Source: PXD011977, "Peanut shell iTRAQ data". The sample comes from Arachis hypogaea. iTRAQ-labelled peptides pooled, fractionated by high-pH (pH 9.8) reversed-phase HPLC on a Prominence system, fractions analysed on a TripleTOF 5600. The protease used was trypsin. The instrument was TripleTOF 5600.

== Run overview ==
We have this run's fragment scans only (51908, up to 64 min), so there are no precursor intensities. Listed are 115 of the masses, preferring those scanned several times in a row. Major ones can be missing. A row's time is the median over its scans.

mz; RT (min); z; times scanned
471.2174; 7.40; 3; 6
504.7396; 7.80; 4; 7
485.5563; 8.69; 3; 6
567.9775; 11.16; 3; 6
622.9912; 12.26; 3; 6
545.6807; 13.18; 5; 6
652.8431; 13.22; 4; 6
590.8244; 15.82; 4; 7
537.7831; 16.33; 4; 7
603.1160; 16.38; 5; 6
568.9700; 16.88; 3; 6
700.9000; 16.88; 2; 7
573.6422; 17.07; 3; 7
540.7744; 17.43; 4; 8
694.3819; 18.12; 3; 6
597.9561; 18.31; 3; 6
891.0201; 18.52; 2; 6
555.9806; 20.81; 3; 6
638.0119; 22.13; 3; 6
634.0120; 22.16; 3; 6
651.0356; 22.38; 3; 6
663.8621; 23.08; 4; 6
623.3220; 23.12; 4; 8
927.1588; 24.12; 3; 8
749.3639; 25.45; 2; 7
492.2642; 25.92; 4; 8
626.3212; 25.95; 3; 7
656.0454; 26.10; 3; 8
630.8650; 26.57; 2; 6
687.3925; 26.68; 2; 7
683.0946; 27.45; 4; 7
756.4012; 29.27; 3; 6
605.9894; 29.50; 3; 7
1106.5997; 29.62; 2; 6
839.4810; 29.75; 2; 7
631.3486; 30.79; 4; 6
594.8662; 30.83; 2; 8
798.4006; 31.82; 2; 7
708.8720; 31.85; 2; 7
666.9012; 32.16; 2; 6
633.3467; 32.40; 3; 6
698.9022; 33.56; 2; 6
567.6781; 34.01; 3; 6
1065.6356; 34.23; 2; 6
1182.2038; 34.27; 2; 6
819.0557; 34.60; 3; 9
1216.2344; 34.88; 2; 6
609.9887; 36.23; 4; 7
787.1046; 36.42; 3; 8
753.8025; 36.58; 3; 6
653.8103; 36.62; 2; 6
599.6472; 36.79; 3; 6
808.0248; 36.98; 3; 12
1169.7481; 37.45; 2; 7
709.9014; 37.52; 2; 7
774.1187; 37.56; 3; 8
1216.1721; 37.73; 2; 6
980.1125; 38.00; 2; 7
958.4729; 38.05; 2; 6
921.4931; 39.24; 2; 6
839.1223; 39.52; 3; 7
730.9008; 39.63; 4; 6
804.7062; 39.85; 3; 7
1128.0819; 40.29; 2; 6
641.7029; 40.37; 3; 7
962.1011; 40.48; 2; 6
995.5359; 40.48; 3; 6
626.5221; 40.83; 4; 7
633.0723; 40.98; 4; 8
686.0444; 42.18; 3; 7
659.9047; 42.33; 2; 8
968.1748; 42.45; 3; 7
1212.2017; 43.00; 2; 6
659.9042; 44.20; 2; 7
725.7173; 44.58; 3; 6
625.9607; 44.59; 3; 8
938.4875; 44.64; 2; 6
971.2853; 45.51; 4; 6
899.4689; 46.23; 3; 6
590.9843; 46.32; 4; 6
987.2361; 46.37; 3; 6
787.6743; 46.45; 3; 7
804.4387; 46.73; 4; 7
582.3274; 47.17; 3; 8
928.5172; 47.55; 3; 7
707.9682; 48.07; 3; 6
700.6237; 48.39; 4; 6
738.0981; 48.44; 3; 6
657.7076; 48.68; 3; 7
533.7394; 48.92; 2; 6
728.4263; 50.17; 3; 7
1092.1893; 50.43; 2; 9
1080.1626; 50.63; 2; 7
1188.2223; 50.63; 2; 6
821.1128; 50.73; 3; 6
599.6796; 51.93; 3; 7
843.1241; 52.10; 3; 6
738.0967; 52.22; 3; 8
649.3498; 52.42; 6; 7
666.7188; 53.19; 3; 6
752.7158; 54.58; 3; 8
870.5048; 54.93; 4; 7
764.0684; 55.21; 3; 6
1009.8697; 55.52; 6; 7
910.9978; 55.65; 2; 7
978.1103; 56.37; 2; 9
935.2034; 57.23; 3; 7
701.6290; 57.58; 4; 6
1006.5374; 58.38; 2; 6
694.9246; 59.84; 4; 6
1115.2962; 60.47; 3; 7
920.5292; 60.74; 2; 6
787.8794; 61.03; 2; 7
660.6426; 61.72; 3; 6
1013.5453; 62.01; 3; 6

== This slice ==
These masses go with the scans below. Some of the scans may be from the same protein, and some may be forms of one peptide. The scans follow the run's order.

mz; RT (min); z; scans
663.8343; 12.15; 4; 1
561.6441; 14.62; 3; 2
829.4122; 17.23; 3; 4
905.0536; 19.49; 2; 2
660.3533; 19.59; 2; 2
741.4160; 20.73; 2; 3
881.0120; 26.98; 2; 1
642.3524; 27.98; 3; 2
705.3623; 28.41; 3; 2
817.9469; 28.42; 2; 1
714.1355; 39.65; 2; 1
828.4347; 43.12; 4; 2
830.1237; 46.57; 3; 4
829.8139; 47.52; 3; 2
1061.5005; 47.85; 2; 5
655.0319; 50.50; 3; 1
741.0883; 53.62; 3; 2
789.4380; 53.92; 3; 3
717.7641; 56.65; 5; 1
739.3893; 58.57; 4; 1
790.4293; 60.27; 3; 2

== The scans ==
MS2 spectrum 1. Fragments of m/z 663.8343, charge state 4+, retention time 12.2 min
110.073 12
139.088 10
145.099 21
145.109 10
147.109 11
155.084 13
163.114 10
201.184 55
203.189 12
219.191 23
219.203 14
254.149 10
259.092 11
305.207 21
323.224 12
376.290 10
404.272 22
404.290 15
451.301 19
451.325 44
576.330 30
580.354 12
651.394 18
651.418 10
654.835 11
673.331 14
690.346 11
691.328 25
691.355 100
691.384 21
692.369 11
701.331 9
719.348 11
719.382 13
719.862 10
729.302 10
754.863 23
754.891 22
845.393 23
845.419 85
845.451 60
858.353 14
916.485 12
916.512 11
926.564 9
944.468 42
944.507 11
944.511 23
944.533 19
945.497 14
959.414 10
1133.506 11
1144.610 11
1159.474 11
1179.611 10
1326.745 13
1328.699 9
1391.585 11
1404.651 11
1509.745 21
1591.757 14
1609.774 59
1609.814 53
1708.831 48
Peak labels: internal-PGV 254.149, a(1) 376.290, y(1) 451.325, b(3) 576.330, y(2) 580.354, y(3) 651.394, y(8)++ 654.835, b(4) 691.355, y(9)++ 719.348, y(10)++ 754.891, b(6) 845.419, b(7) 944.507, b(9) 1144.610, y(7) 1179.611, y(11)-H2O 1591.757, y(11) 1609.814
Top candidate: (itraq8)-VGDDPGVVTAEERNEEAEK(itraq8)
Certainty: near certain, 99%
Not ruled out: nothing close
From: CL1 (Ahy_B07g086287, A0A444Y9I0)

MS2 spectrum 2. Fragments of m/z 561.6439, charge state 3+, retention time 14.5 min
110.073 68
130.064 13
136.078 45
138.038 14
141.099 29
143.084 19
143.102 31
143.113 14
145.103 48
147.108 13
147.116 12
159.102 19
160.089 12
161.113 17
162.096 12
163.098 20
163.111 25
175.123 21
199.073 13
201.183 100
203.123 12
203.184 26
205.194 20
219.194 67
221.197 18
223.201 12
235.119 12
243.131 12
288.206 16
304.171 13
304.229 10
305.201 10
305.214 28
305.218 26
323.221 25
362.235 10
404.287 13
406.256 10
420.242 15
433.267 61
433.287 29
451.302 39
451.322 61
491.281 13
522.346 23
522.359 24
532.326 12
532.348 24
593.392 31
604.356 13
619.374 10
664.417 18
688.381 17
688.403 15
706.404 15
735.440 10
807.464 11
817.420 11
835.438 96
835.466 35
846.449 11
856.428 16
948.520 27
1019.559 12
Peak labels: none
Top candidate: no reliable match

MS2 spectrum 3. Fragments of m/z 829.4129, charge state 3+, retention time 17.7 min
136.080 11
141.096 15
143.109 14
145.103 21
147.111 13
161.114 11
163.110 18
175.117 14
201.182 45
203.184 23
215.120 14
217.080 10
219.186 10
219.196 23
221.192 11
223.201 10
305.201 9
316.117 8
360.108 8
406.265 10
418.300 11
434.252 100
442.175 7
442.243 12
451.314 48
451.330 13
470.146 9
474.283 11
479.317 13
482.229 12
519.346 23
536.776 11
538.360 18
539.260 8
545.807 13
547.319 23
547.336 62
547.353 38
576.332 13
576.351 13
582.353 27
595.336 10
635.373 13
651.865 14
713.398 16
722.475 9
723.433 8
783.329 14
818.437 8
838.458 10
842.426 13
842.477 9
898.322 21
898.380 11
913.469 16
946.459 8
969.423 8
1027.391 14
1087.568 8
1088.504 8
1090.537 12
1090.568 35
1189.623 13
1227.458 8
Peak labels: b(1) 434.252, y(1) 451.314, a(2) 519.346, b(2) 547.336, y(2) 582.353, y(3) 713.398, b(4)-H2O 723.433, y(4) 842.426, b(5) 842.477, y(5) 913.469
Top candidate: (itraq8)-EIPPTQDEDDEAEMMK(itraq8)
Certainty: near certain, 99%
Not ruled out: nothing close
From: Tr-type G domain-containing protein (Ahy_B05g075259, A0A444Z0T7)

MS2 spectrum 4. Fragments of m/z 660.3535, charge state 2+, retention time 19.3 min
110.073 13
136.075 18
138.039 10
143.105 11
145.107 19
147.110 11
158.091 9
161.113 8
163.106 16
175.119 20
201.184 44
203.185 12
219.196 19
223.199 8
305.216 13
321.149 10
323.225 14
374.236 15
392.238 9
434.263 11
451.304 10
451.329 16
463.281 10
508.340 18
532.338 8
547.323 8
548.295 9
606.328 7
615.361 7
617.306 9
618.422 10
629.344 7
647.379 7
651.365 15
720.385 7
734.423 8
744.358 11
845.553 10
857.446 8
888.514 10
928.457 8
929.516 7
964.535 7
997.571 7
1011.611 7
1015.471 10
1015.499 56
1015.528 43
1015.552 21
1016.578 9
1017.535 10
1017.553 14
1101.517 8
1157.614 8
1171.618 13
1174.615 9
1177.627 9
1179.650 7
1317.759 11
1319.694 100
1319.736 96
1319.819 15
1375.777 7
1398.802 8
Peak labels: Y immonium 136.075, y(1)-NH3 158.091, y(1) 175.119, y(2)-NH3 321.149, b(1) 392.238, b(2) 463.281, parent-H2O++ 651.365, b(5) 734.423, y(6) 744.358, y(7) 857.446, b(7)-H2O 964.535
Top candidate: (itraq8)-SAIASTFYR
Certainty: very likely, 90%
Not ruled out: nothing close
From: Aminotransferase class I/classII large domain-containing protein (Ahy_A02g005786, A0A445E7W0)

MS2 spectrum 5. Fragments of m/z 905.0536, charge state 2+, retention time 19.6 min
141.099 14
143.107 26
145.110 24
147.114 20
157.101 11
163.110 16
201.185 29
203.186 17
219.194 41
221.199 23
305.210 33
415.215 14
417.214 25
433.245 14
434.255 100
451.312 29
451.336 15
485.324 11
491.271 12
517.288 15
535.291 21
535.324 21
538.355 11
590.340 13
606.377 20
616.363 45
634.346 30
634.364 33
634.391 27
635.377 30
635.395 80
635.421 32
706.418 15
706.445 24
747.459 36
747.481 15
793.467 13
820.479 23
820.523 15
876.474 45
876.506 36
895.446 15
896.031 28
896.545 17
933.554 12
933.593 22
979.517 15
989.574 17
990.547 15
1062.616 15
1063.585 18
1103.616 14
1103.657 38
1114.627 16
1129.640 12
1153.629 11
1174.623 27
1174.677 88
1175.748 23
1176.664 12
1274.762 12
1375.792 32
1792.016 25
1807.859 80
Peak labels: whole tag 305.210, b(1) 434.255, y(1) 451.312, b(2)-H2O 517.288, y(2) 538.355, a(3) 606.377, b(3)-H2O 616.363, b(3) 634.364, y(3) 635.395, y(4) 706.445, b(4) 747.459, y(5) 820.479, b(5) 876.506, parent-H2O++ 896.031, y(6) 933.554, b(6) 989.574, y(7) 1062.616, b(7) 1103.616, b(8) 1174.677, y(9) 1274.762, y(10) 1375.792
Top candidate: (itraq8)-ETVLELNAPSK(itraq8)
Certainty: near certain, 99%
Not ruled out: nothing close
From: Uncharacterized protein (Ahy_B03g062802, A0A444ZVR5)

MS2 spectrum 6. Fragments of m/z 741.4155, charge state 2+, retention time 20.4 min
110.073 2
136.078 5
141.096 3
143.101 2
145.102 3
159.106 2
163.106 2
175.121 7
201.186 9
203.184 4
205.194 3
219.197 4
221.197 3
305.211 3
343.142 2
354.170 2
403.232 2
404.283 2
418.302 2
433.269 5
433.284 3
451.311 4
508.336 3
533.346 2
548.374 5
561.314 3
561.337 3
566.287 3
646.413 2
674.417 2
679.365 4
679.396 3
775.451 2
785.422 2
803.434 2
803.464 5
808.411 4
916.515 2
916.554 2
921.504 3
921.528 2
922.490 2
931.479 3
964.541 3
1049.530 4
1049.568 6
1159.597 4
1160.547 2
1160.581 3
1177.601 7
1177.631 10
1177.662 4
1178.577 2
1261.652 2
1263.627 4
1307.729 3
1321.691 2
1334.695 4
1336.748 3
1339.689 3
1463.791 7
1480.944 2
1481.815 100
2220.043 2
Peak labels: Y immonium 136.078, y(1) 175.121, y(3) 403.232, b(1) 433.269, b(2) 561.337, y(4) 566.287, a(3) 646.413, b(3) 674.417, y(5) 679.365, b(4) 803.464, y(6) 808.411, b(5) 916.554, y(7) 921.504, y(8) 1049.568, b(8) 1307.729
Top candidate: (itraq8)-QQLELYVER
Certainty: near certain, 99%
Not ruled out: nothing close
From: 26S proteasome non-ATPase regulatory subunit 2 homolog (Ahy_A03g015199, A0A445E060)

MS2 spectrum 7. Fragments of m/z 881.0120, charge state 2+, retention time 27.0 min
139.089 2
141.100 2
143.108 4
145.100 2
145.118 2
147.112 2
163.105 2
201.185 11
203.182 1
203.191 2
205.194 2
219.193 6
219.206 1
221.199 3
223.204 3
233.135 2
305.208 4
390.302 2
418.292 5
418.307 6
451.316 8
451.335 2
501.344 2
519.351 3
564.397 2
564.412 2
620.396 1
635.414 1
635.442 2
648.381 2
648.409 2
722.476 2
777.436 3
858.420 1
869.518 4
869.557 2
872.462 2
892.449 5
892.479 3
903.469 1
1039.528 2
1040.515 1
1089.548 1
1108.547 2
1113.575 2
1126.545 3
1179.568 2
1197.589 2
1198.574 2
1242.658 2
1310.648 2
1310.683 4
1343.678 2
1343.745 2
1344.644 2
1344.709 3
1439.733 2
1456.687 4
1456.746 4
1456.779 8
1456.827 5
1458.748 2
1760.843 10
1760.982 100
Peak labels: a(1) 390.302, b(1) 418.292, y(1) 451.316, b(2)-H2O 501.344, b(2) 519.351, y(2) 564.397, a(3) 620.396, y(3) 635.442, b(3) 648.381, y(4) 722.476, b(4) 777.436, y(5) 869.557, b(5) 892.449, b(6) 1039.528, b(7)-H2O 1108.547, b(7) 1126.545, b(8)-H2O 1179.568, b(8) 1197.589, y(8) 1242.658, b(9) 1310.683, y(9) 1343.678, parent 1760.982
Top candidate: (itraq8)-LTEEDFSALK(itraq8)
Certainty: near certain, 99%
Not ruled out: nothing close
From: Uncharacterized protein (Ahy_B03g062802, A0A444ZVR5)

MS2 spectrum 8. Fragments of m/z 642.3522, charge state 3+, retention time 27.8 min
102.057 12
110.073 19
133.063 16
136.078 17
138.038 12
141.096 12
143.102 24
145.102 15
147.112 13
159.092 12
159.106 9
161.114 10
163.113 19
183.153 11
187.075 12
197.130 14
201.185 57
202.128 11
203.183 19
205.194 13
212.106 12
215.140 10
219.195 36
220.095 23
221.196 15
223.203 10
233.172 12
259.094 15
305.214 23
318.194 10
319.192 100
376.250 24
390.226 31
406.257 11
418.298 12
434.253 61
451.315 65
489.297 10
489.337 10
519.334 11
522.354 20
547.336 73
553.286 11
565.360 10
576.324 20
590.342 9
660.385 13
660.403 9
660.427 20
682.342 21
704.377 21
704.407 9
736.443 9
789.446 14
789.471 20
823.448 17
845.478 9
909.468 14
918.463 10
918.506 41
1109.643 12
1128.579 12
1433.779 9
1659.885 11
Peak labels: a(1) 406.257, b(1) 434.253, y(1) 451.315, b(2) 547.336, y(2) 565.360, b(3) 660.427, b(4) 789.471, y(5) 823.448, b(5) 918.506
Top candidate: (itraq8)-ELIEEIASGNNK(itraq8)
Certainty: near certain, 99%
Not ruled out: nothing close
From: CL1 (Ahy_B07g086287, A0A444Y9I0)

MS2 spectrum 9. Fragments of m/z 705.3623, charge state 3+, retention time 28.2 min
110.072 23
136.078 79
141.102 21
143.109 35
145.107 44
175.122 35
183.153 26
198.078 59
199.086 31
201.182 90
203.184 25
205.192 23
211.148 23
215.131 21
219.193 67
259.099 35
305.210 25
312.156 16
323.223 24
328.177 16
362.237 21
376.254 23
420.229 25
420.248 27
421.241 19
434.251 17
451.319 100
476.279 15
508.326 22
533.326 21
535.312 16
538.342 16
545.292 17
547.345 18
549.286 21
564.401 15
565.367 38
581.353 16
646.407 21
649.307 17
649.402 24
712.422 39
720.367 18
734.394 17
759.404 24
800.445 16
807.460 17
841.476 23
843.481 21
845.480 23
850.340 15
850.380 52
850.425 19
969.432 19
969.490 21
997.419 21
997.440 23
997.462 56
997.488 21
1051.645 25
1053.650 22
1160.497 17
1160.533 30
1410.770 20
Peak labels: Y immonium 136.078, b(1) 420.248, y(5)++ 421.241, y(1) 451.319, y(3) 565.367, b(3) 649.307, y(4) 712.422, y(5) 841.476, b(5) 850.380, b(6) 997.462, b(7) 1160.533
Top candidate: (itraq8)-N(deam)NDSNFYIEFGGK(itraq8)
Certainty: very likely, 90%
Not ruled out: (itraq8)-NN(deam)DSNFYIEFGGK(itraq8) (long shot, 5%)
Too few site-determining ions to place the modification firmly.
From: Uncharacterized protein (Ahy_B03g062802, A0A444ZVR5)

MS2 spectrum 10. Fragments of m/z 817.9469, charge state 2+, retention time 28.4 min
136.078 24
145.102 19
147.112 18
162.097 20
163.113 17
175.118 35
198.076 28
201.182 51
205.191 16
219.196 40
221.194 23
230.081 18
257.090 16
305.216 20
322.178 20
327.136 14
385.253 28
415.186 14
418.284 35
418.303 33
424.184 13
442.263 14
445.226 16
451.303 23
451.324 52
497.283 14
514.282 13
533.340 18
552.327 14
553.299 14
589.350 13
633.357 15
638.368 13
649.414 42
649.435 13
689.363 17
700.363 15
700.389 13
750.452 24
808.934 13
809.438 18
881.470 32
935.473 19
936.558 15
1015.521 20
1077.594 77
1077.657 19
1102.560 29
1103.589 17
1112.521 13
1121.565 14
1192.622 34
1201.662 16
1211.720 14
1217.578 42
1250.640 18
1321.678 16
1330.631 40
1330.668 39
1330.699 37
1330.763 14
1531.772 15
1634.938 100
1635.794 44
Peak labels: y(1) 175.118, y(3) 385.253, b(1) 418.303, y(5) 700.389, parent-H2O++ 808.934, parent-NH3++ 809.438, y(8) 1015.521, y(9) 1102.560, b(7)-H2O 1103.589, b(7) 1121.565, y(10) 1217.578, b(8) 1250.640
Top candidate: (itraq8)-LDSSVEWEPIR
Certainty: very likely, 85%
Not ruled out: nothing close
From: Uncharacterized protein (Ahy_B03g062656, A0A444ZUV5)

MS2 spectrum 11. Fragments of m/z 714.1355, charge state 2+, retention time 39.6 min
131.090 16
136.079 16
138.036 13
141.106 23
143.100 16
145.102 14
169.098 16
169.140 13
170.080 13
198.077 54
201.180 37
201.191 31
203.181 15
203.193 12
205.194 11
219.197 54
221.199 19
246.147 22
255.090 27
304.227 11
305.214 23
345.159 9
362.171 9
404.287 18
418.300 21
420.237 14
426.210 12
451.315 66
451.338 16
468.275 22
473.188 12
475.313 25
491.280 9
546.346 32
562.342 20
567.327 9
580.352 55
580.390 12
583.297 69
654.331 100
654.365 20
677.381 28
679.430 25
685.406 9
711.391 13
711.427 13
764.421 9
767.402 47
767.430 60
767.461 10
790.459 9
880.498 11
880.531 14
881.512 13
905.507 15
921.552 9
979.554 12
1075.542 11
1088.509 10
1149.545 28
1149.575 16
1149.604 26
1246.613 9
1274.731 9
Peak labels: none
Top candidate: unassigned

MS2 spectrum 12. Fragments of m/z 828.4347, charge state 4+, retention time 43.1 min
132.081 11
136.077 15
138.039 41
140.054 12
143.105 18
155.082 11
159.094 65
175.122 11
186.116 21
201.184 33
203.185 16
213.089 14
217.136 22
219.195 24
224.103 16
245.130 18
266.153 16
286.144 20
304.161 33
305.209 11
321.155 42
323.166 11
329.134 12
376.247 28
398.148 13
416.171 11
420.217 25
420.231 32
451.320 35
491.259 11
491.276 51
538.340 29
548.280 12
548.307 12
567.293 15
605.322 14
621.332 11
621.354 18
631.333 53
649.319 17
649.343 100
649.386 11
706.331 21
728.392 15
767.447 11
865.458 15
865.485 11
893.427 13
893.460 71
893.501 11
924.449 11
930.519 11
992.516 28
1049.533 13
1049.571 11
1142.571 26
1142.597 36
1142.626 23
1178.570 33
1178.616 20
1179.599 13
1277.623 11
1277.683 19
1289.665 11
Peak labels: none
Top candidate: none found

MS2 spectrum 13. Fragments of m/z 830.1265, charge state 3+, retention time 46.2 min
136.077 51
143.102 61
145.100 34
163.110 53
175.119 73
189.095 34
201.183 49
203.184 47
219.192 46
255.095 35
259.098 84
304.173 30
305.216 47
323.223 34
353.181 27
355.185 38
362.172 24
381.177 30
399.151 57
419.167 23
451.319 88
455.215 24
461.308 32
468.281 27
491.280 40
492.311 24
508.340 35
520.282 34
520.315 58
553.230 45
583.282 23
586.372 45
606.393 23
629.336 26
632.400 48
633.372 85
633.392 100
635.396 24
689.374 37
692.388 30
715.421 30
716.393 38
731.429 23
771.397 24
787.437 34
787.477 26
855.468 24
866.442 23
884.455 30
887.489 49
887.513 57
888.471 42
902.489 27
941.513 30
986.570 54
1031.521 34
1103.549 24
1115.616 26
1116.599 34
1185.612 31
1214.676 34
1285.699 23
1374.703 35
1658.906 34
Peak labels: y(1) 175.119, whole tag 305.216, internal-PGDE 399.151, a(2) 492.311, y(5) 586.372, b(3) 633.392, y(6) 715.421, b(5) 787.477, y(8) 887.489, b(6) 902.489, y(9) 986.570, b(7) 1031.521, y(10) 1115.616, b(9)-H2O 1185.612, y(11) 1214.676, y(12) 1285.699
Top candidate: (itraq8)-SQLPGDEATAVEVTAEQLVAR
Certainty: near certain, 99%
Not ruled out: nothing close
From: tRNA-dihydrouridine(47) synthase [NAD(P)(+)] (Ahy_A08g037823, A0A445BRW8)

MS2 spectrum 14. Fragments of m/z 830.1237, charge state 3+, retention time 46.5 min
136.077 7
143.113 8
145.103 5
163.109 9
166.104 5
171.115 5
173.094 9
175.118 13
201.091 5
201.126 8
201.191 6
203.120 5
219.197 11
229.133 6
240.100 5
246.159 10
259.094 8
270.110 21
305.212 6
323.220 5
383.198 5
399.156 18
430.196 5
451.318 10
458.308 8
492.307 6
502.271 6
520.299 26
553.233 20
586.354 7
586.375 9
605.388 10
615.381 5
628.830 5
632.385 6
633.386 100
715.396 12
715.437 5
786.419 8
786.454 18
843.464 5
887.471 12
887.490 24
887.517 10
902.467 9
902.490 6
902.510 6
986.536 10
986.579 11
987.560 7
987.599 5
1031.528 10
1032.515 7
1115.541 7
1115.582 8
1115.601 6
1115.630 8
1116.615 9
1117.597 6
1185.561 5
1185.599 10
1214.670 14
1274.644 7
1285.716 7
Same precursor as scan 13 and at about the same time. Recurring here: scan 13's b(7), y(1), y(5), y(8), y(9), y(10), y(11) and y(12).
Peak labels: y(1) 175.118, y(2)-NH3 229.133, y(2) 246.159, internal-PGD 270.110, whole tag 305.212, y(4) 458.308, a(2) 492.307, b(2) 520.299, y(5) 586.375, a(3) 605.388, b(3)-H2O 615.381, b(3) 633.386, y(6) 715.396, y(7) 786.454, y(8) 887.490, b(6) 902.490, y(9) 986.579, b(7) 1031.528, y(10) 1115.601, b(9)-H2O 1185.599, y(11) 1214.670, b(10) 1274.644, y(12) 1285.716
Top candidate: (itraq8)-SQLPGDEATAVEVTAEQLVAR
Certainty: near certain, 99%
Not ruled out: nothing close
From: tRNA-dihydrouridine(47) synthase [NAD(P)(+)] (Ahy_A08g037823, A0A445BRW8)

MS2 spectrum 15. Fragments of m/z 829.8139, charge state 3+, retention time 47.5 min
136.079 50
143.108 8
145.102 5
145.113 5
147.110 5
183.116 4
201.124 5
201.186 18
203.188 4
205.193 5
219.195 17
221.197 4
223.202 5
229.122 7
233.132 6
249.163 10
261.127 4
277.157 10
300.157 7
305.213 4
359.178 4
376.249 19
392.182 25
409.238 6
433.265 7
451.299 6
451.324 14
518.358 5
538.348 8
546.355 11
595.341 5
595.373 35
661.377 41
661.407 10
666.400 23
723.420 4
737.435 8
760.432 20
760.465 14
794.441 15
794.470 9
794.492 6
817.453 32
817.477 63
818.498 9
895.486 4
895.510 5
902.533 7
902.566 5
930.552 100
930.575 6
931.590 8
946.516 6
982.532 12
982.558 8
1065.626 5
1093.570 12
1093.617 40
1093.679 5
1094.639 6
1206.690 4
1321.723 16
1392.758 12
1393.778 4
Peak labels: Y immonium 136.079, internal-IS 201.124, whole tag 305.213, b(1) 376.249, internal-YLD 392.182, b(2) 433.265, y(1) 451.324, a(3) 518.358, y(2) 538.348, b(3) 546.355, y(3) 595.373, b(4) 661.377, y(4) 666.400, y(5) 737.435, b(5) 760.465, y(6) 794.470, b(6) 817.477, y(7) 895.510, b(7) 930.552, y(8) 982.558, a(8) 1065.626, b(8) 1093.617, b(9) 1206.690, b(10) 1321.723, b(11) 1392.758
Top candidate: (itraq8)-AGLDVGLYLDAISTGAAGSK(itraq8)
Certainty: near certain, 99%
Not ruled out: nothing close
From: 3-hydroxyisobutyrate dehydrogenase-like 1, mitochondrial (Ahy_A03g014502, A0A445DY80)

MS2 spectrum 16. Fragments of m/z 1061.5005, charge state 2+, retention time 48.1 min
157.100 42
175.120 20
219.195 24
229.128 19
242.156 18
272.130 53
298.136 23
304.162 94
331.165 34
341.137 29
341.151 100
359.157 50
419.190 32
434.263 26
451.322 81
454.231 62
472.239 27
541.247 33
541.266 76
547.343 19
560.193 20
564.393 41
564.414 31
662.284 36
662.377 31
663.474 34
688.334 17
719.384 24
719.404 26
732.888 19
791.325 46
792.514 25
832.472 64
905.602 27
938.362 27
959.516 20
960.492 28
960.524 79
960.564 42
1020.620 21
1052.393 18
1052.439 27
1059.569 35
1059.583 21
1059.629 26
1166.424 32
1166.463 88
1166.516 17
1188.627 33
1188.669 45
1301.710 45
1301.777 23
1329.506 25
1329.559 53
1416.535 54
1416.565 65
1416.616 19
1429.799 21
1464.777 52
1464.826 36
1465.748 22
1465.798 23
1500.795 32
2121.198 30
Peak labels: none
Top candidate: no peptide assigned

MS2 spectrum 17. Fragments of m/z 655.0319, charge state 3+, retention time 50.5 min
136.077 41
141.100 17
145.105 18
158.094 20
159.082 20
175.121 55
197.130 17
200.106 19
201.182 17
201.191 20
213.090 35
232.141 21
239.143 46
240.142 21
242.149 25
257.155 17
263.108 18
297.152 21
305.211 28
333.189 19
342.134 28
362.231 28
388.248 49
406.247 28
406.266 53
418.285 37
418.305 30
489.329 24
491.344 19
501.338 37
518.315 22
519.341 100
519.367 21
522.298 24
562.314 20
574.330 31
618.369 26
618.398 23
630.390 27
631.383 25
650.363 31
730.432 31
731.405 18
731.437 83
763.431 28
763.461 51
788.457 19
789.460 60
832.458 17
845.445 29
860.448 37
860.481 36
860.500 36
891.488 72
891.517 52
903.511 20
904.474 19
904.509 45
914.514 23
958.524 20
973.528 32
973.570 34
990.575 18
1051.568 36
Peak labels: Y immonium 136.077, y(1)-NH3 158.094, y(1) 175.121, internal-PDE 342.134, b(1) 406.266, a(2) 491.344, b(2)-H2O 501.338, b(2) 519.341, y(4) 522.298, y(5) 650.363, b(4) 731.437, y(6) 763.461, b(5) 860.481, y(7) 891.517, y(8)-NH3 973.528, b(6) 973.570, y(8) 990.575
Top candidate: (itraq8)-TIPDELVQIQAYIR
Certainty: near certain, 99%
Not ruled out: nothing close
From: Uncharacterized protein (Ahy_B03g062802, A0A444ZVR5)

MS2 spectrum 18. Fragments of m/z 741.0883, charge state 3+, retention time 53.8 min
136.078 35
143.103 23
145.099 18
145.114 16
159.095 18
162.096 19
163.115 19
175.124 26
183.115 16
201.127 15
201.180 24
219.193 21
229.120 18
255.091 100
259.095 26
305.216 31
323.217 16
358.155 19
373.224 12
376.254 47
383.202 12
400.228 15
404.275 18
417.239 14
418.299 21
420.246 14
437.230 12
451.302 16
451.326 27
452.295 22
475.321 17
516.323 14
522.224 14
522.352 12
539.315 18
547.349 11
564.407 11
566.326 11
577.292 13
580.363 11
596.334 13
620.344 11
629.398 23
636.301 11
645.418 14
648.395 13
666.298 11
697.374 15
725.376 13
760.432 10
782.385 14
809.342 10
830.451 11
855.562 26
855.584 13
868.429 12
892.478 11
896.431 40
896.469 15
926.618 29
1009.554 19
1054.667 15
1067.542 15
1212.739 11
Peak labels: Y immonium 136.078, b(1) 376.254, y(3) 417.239, y(4) 516.323, b(2) 539.315, b(3) 596.334, y(5) 629.398, b(4) 725.376, b(5) 782.385, y(7) 855.562, b(6) 896.431, y(8) 926.618, y(9) 1054.667, y(11) 1212.739
Top candidate: (itraq8)-AYGEGNLGTQALILVLER
Certainty: near certain, 99%
Not ruled out: nothing close
From: 3-hydroxyisobutyrate dehydrogenase-like 1, mitochondrial (Ahy_A03g014502, A0A445DY80)

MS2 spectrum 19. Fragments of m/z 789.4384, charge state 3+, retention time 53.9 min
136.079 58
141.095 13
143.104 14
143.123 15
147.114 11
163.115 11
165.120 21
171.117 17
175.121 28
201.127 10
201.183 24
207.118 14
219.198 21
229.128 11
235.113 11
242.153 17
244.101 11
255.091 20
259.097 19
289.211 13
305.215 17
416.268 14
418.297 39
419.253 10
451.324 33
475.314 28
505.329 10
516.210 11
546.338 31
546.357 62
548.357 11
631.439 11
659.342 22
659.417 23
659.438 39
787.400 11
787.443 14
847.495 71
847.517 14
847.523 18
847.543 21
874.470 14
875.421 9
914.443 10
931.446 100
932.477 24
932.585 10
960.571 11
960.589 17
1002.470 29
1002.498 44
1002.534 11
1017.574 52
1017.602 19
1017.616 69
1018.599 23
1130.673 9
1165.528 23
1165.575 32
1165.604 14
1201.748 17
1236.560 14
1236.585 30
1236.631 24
Peak labels: Y immonium 136.079, y(1) 175.121, y(3) 416.268, b(1) 418.297, b(2) 475.314, b(3) 546.357, a(4) 631.439, y(5) 659.342, b(4) 659.438, y(6) 787.400, b(6) 847.495, y(8)-NH3 914.443, y(8) 931.446, a(7) 932.585, b(7) 960.589, y(9) 1002.498, b(8) 1017.602, b(8) M+1 1018.599, b(9) 1130.673, y(10) 1165.575, b(10) 1201.748, y(11) 1236.585
Top candidate: (itraq8)-IGAIMGLGIAYAGSQNEQLR
Certainty: near certain, 99%
Not ruled out: nothing close
From: 26S proteasome non-ATPase regulatory subunit 2 homolog (Ahy_A03g015199, A0A445E060)

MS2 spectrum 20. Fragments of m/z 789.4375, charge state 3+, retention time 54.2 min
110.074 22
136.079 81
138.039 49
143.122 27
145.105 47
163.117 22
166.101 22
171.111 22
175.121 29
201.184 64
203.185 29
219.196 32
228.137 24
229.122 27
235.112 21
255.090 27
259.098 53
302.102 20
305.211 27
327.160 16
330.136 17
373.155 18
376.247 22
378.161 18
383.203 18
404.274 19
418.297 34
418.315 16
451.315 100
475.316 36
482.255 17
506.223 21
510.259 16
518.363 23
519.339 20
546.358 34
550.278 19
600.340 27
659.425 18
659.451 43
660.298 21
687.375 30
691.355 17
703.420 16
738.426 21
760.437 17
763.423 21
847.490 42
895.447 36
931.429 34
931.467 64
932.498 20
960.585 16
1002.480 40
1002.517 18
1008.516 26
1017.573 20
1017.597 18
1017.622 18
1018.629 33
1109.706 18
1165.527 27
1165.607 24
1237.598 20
Same precursor as scan 19 and at about the same time. Recurring here: that scan's b(3), b(4), b(6), b(7), b(8), y(1), y(8) and y(9).
Peak labels: y(1) 175.121, whole tag 305.211, b(1) 418.297, b(2) 475.316, a(3) 518.363, b(3) 546.358, b(4) 659.451, b(6) 847.490, y(8) 931.467, b(7) 960.585, y(9) 1002.480, b(8) 1017.597
Top candidate: (itraq8)-IGAIMGLGIAYAGSQNEQLR
Certainty: near certain, 99%
Not ruled out: nothing close
From: 26S proteasome non-ATPase regulatory subunit 2 homolog (Ahy_A03g015199, A0A445E060)

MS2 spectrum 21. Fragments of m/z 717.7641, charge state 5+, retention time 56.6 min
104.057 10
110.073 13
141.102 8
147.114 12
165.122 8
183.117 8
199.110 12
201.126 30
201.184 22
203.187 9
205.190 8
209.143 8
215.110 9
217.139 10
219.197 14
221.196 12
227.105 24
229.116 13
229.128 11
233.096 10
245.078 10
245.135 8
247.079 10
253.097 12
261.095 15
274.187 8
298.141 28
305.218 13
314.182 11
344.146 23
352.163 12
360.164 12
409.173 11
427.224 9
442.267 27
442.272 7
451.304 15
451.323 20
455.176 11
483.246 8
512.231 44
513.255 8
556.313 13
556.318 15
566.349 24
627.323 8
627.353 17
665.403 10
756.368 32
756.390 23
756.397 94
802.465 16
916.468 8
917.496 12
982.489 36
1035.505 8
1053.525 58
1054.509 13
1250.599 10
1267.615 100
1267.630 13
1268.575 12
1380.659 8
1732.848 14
Peak labels: H immonium 110.073, internal-DL 229.116, internal-ED 245.078, internal-AEP 298.141, b(3)++ 314.182, internal-VED 344.146, internal-VDH 352.163, b(5)++ 427.224, b(1) 442.272, y(1) 451.323, internal-PEAVD 512.231, b(2) 556.313, y(7)-H2O++ 556.318, y(2) 566.349, b(3) 627.353, y(3) 665.403, b(4) 756.397, y(4) 802.465, y(13)++ 916.468, y(5) 917.496, b(6) 982.489, b(7)-H2O 1035.505, b(7) 1053.525, b(9)-NH3 1250.599, b(9) 1267.615, y(12) 1732.848
Top candidate: (itraq8)-HNAEPEAVDLLMEVEDLDMLVDHVDK(itraq8)
Certainty: near certain, 99%
Not ruled out: nothing close
From: 26S proteasome non-ATPase regulatory subunit 2 homolog (Ahy_A03g015199, A0A445E060)

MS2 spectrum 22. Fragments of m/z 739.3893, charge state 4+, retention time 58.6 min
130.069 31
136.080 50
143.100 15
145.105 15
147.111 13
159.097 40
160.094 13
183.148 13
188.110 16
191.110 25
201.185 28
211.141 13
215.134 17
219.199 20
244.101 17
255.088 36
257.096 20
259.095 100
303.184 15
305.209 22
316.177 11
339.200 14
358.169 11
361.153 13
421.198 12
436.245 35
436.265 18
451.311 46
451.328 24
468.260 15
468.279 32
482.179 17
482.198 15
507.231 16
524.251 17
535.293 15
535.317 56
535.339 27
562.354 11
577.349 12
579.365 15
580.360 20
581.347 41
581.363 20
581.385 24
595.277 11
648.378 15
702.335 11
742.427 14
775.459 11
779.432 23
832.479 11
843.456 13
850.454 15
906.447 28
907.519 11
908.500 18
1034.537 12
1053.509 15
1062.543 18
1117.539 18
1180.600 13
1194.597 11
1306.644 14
Peak labels: whole tag 305.209, y(1) 451.311, b(1) 468.279, y(2)-NH3 562.354, y(2) 579.365, b(2) 581.363, y(3) 742.427, b(5) 832.479, a(7) 1034.537, y(15)-NH3++ 1053.509, b(7) 1062.543, b(9) 1306.644
Top candidate: (itraq8)-YLPGPDDMLVLDIAYMTYQK(itraq8)
Certainty: very likely, 90%
Not ruled out: nothing close
From: 26S proteasome non-ATPase regulatory subunit 2 homolog (Ahy_A03g015199, A0A445E060)

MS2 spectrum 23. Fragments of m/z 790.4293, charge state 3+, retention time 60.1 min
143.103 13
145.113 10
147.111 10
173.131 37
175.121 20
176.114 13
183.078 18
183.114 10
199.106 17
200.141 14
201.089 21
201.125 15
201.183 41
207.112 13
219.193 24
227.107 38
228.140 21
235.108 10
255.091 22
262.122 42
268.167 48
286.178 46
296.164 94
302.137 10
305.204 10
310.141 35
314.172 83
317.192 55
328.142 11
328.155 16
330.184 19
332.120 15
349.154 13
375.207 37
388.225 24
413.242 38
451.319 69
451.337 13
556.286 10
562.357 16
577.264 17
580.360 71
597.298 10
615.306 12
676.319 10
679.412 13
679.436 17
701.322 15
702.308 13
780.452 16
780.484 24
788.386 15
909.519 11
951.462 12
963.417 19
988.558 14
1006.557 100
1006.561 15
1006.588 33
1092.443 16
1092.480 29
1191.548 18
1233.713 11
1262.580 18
Peak labels: b(2)-H2O 183.078, b(2) 201.089, a(3) 286.178, b(3)-H2O 296.164, internal-VDS 302.137, internal-PET-H2O 310.141, b(3) 314.172, internal-PET 328.155, internal-SFN 349.154, internal-FNL 375.207, b(4) 413.242, y(1) 451.319, y(2)-H2O 562.357, y(2) 580.360, b(6)-H2O 597.298, b(6) 615.306, y(3) 679.436, y(4) 780.484, y(5) 909.519, y(6)-H2O 988.558, y(6) 1006.561, y(8) 1233.713
Top candidate: (ac)-ASIVDSFNLFNLPETVEK(itraq8)
Certainty: near certain, 99%
Not ruled out: nothing close
From: SHSP domain-containing protein (Ahy_B04g070048, A0A444ZEG4)

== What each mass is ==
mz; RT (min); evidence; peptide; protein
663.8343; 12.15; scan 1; (itraq8)-VGDDPGVVTAEERNEEAEK(itraq8); CL1 (A0A444Y9I0)
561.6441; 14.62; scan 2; not assigned; -
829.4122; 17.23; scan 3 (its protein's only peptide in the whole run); (itraq8)-EIPPTQDEDDEAEMMK(itraq8); Tr-type G domain-containing protein (A0A444Z0T7) (rests on one peptide)
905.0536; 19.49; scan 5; (itraq8)-ETVLELNAPSK(itraq8); Uncharacterized protein (A0A444ZVR5)
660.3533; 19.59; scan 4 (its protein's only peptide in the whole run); (itraq8)-SAIASTFYR; Aminotransferase class I/classII large domain-containing protein (A0A445E7W0) (rests on one peptide)
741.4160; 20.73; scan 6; (itraq8)-QQLELYVER; 26S proteasome non-ATPase regulatory subunit 2 homolog (A0A445E060)
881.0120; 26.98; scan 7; (itraq8)-LTEEDFSALK(itraq8); Uncharacterized protein (A0A444ZVR5)
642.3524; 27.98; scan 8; (itraq8)-ELIEEIASGNNK(itraq8); CL1 (A0A444Y9I0)
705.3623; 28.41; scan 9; (itraq8)-N(deam)NDSNFYIEFGGK(itraq8) (site uncertain); Uncharacterized protein (A0A444ZVR5)
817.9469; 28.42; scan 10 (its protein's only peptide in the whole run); (itraq8)-LDSSVEWEPIR; Uncharacterized protein (A0A444ZUV5) (rests on one peptide)
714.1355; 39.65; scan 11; not assigned; -
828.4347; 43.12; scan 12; not assigned; -
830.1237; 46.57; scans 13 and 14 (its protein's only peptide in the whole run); (itraq8)-SQLPGDEATAVEVTAEQLVAR; tRNA-dihydrouridine(47) synthase [NAD(P)(+)] (A0A445BRW8) (rests on one peptide)
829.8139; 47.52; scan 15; (itraq8)-AGLDVGLYLDAISTGAAGSK(itraq8); 3-hydroxyisobutyrate dehydrogenase-like 1, mitochondrial (A0A445DY80)
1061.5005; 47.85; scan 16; not assigned; -
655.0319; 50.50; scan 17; (itraq8)-TIPDELVQIQAYIR; Uncharacterized protein (A0A444ZVR5)
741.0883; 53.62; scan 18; (itraq8)-AYGEGNLGTQALILVLER; 3-hydroxyisobutyrate dehydrogenase-like 1, mitochondrial (A0A445DY80)
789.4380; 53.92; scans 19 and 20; (itraq8)-IGAIMGLGIAYAGSQNEQLR; 26S proteasome non-ATPase regulatory subunit 2 homolog (A0A445E060)
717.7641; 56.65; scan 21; (itraq8)-HNAEPEAVDLLMEVEDLDMLVDHVDK(itraq8); 26S proteasome non-ATPase regulatory subunit 2 homolog (A0A445E060)
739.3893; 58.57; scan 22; (itraq8)-YLPGPDDMLVLDIAYMTYQK(itraq8); 26S proteasome non-ATPase regulatory subunit 2 homolog (A0A445E060)
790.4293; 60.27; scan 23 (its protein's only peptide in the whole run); (ac)-ASIVDSFNLFNLPETVEK(itraq8); SHSP domain-containing protein (A0A444ZEG4) (rests on one peptide)

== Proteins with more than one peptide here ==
- Scans 1 and 8: 2 peptides of CL1 (Ahy_B07g086287, A0A444Y9I0). These scans cover residues 149-167 and 284-295 of its 434 residues.
- Scans 5, 7, 9 and 17: 4 peptides of Uncharacterized protein (Ahy_B03g062802, A0A444ZVR5). These scans cover residues 301-314, 546-558, 1227-1236 and 1240-1250 of its 1479 residues.
- Scans 6, 19, 20, 21 and 22: 4 peptides of 26S proteasome non-ATPase regulatory subunit 2 homolog (Ahy_A03g015199, A0A445E060). These scans cover residues 45-53, 190-215, 231-250 and 482-501 of its 889 residues.
- Scans 15 and 18: 2 peptides of 3-hydroxyisobutyrate dehydrogenase-like 1, mitochondrial (Ahy_A03g014502, A0A445DY80). These scans cover residues 228-247 and 303-320 of its 333 residues.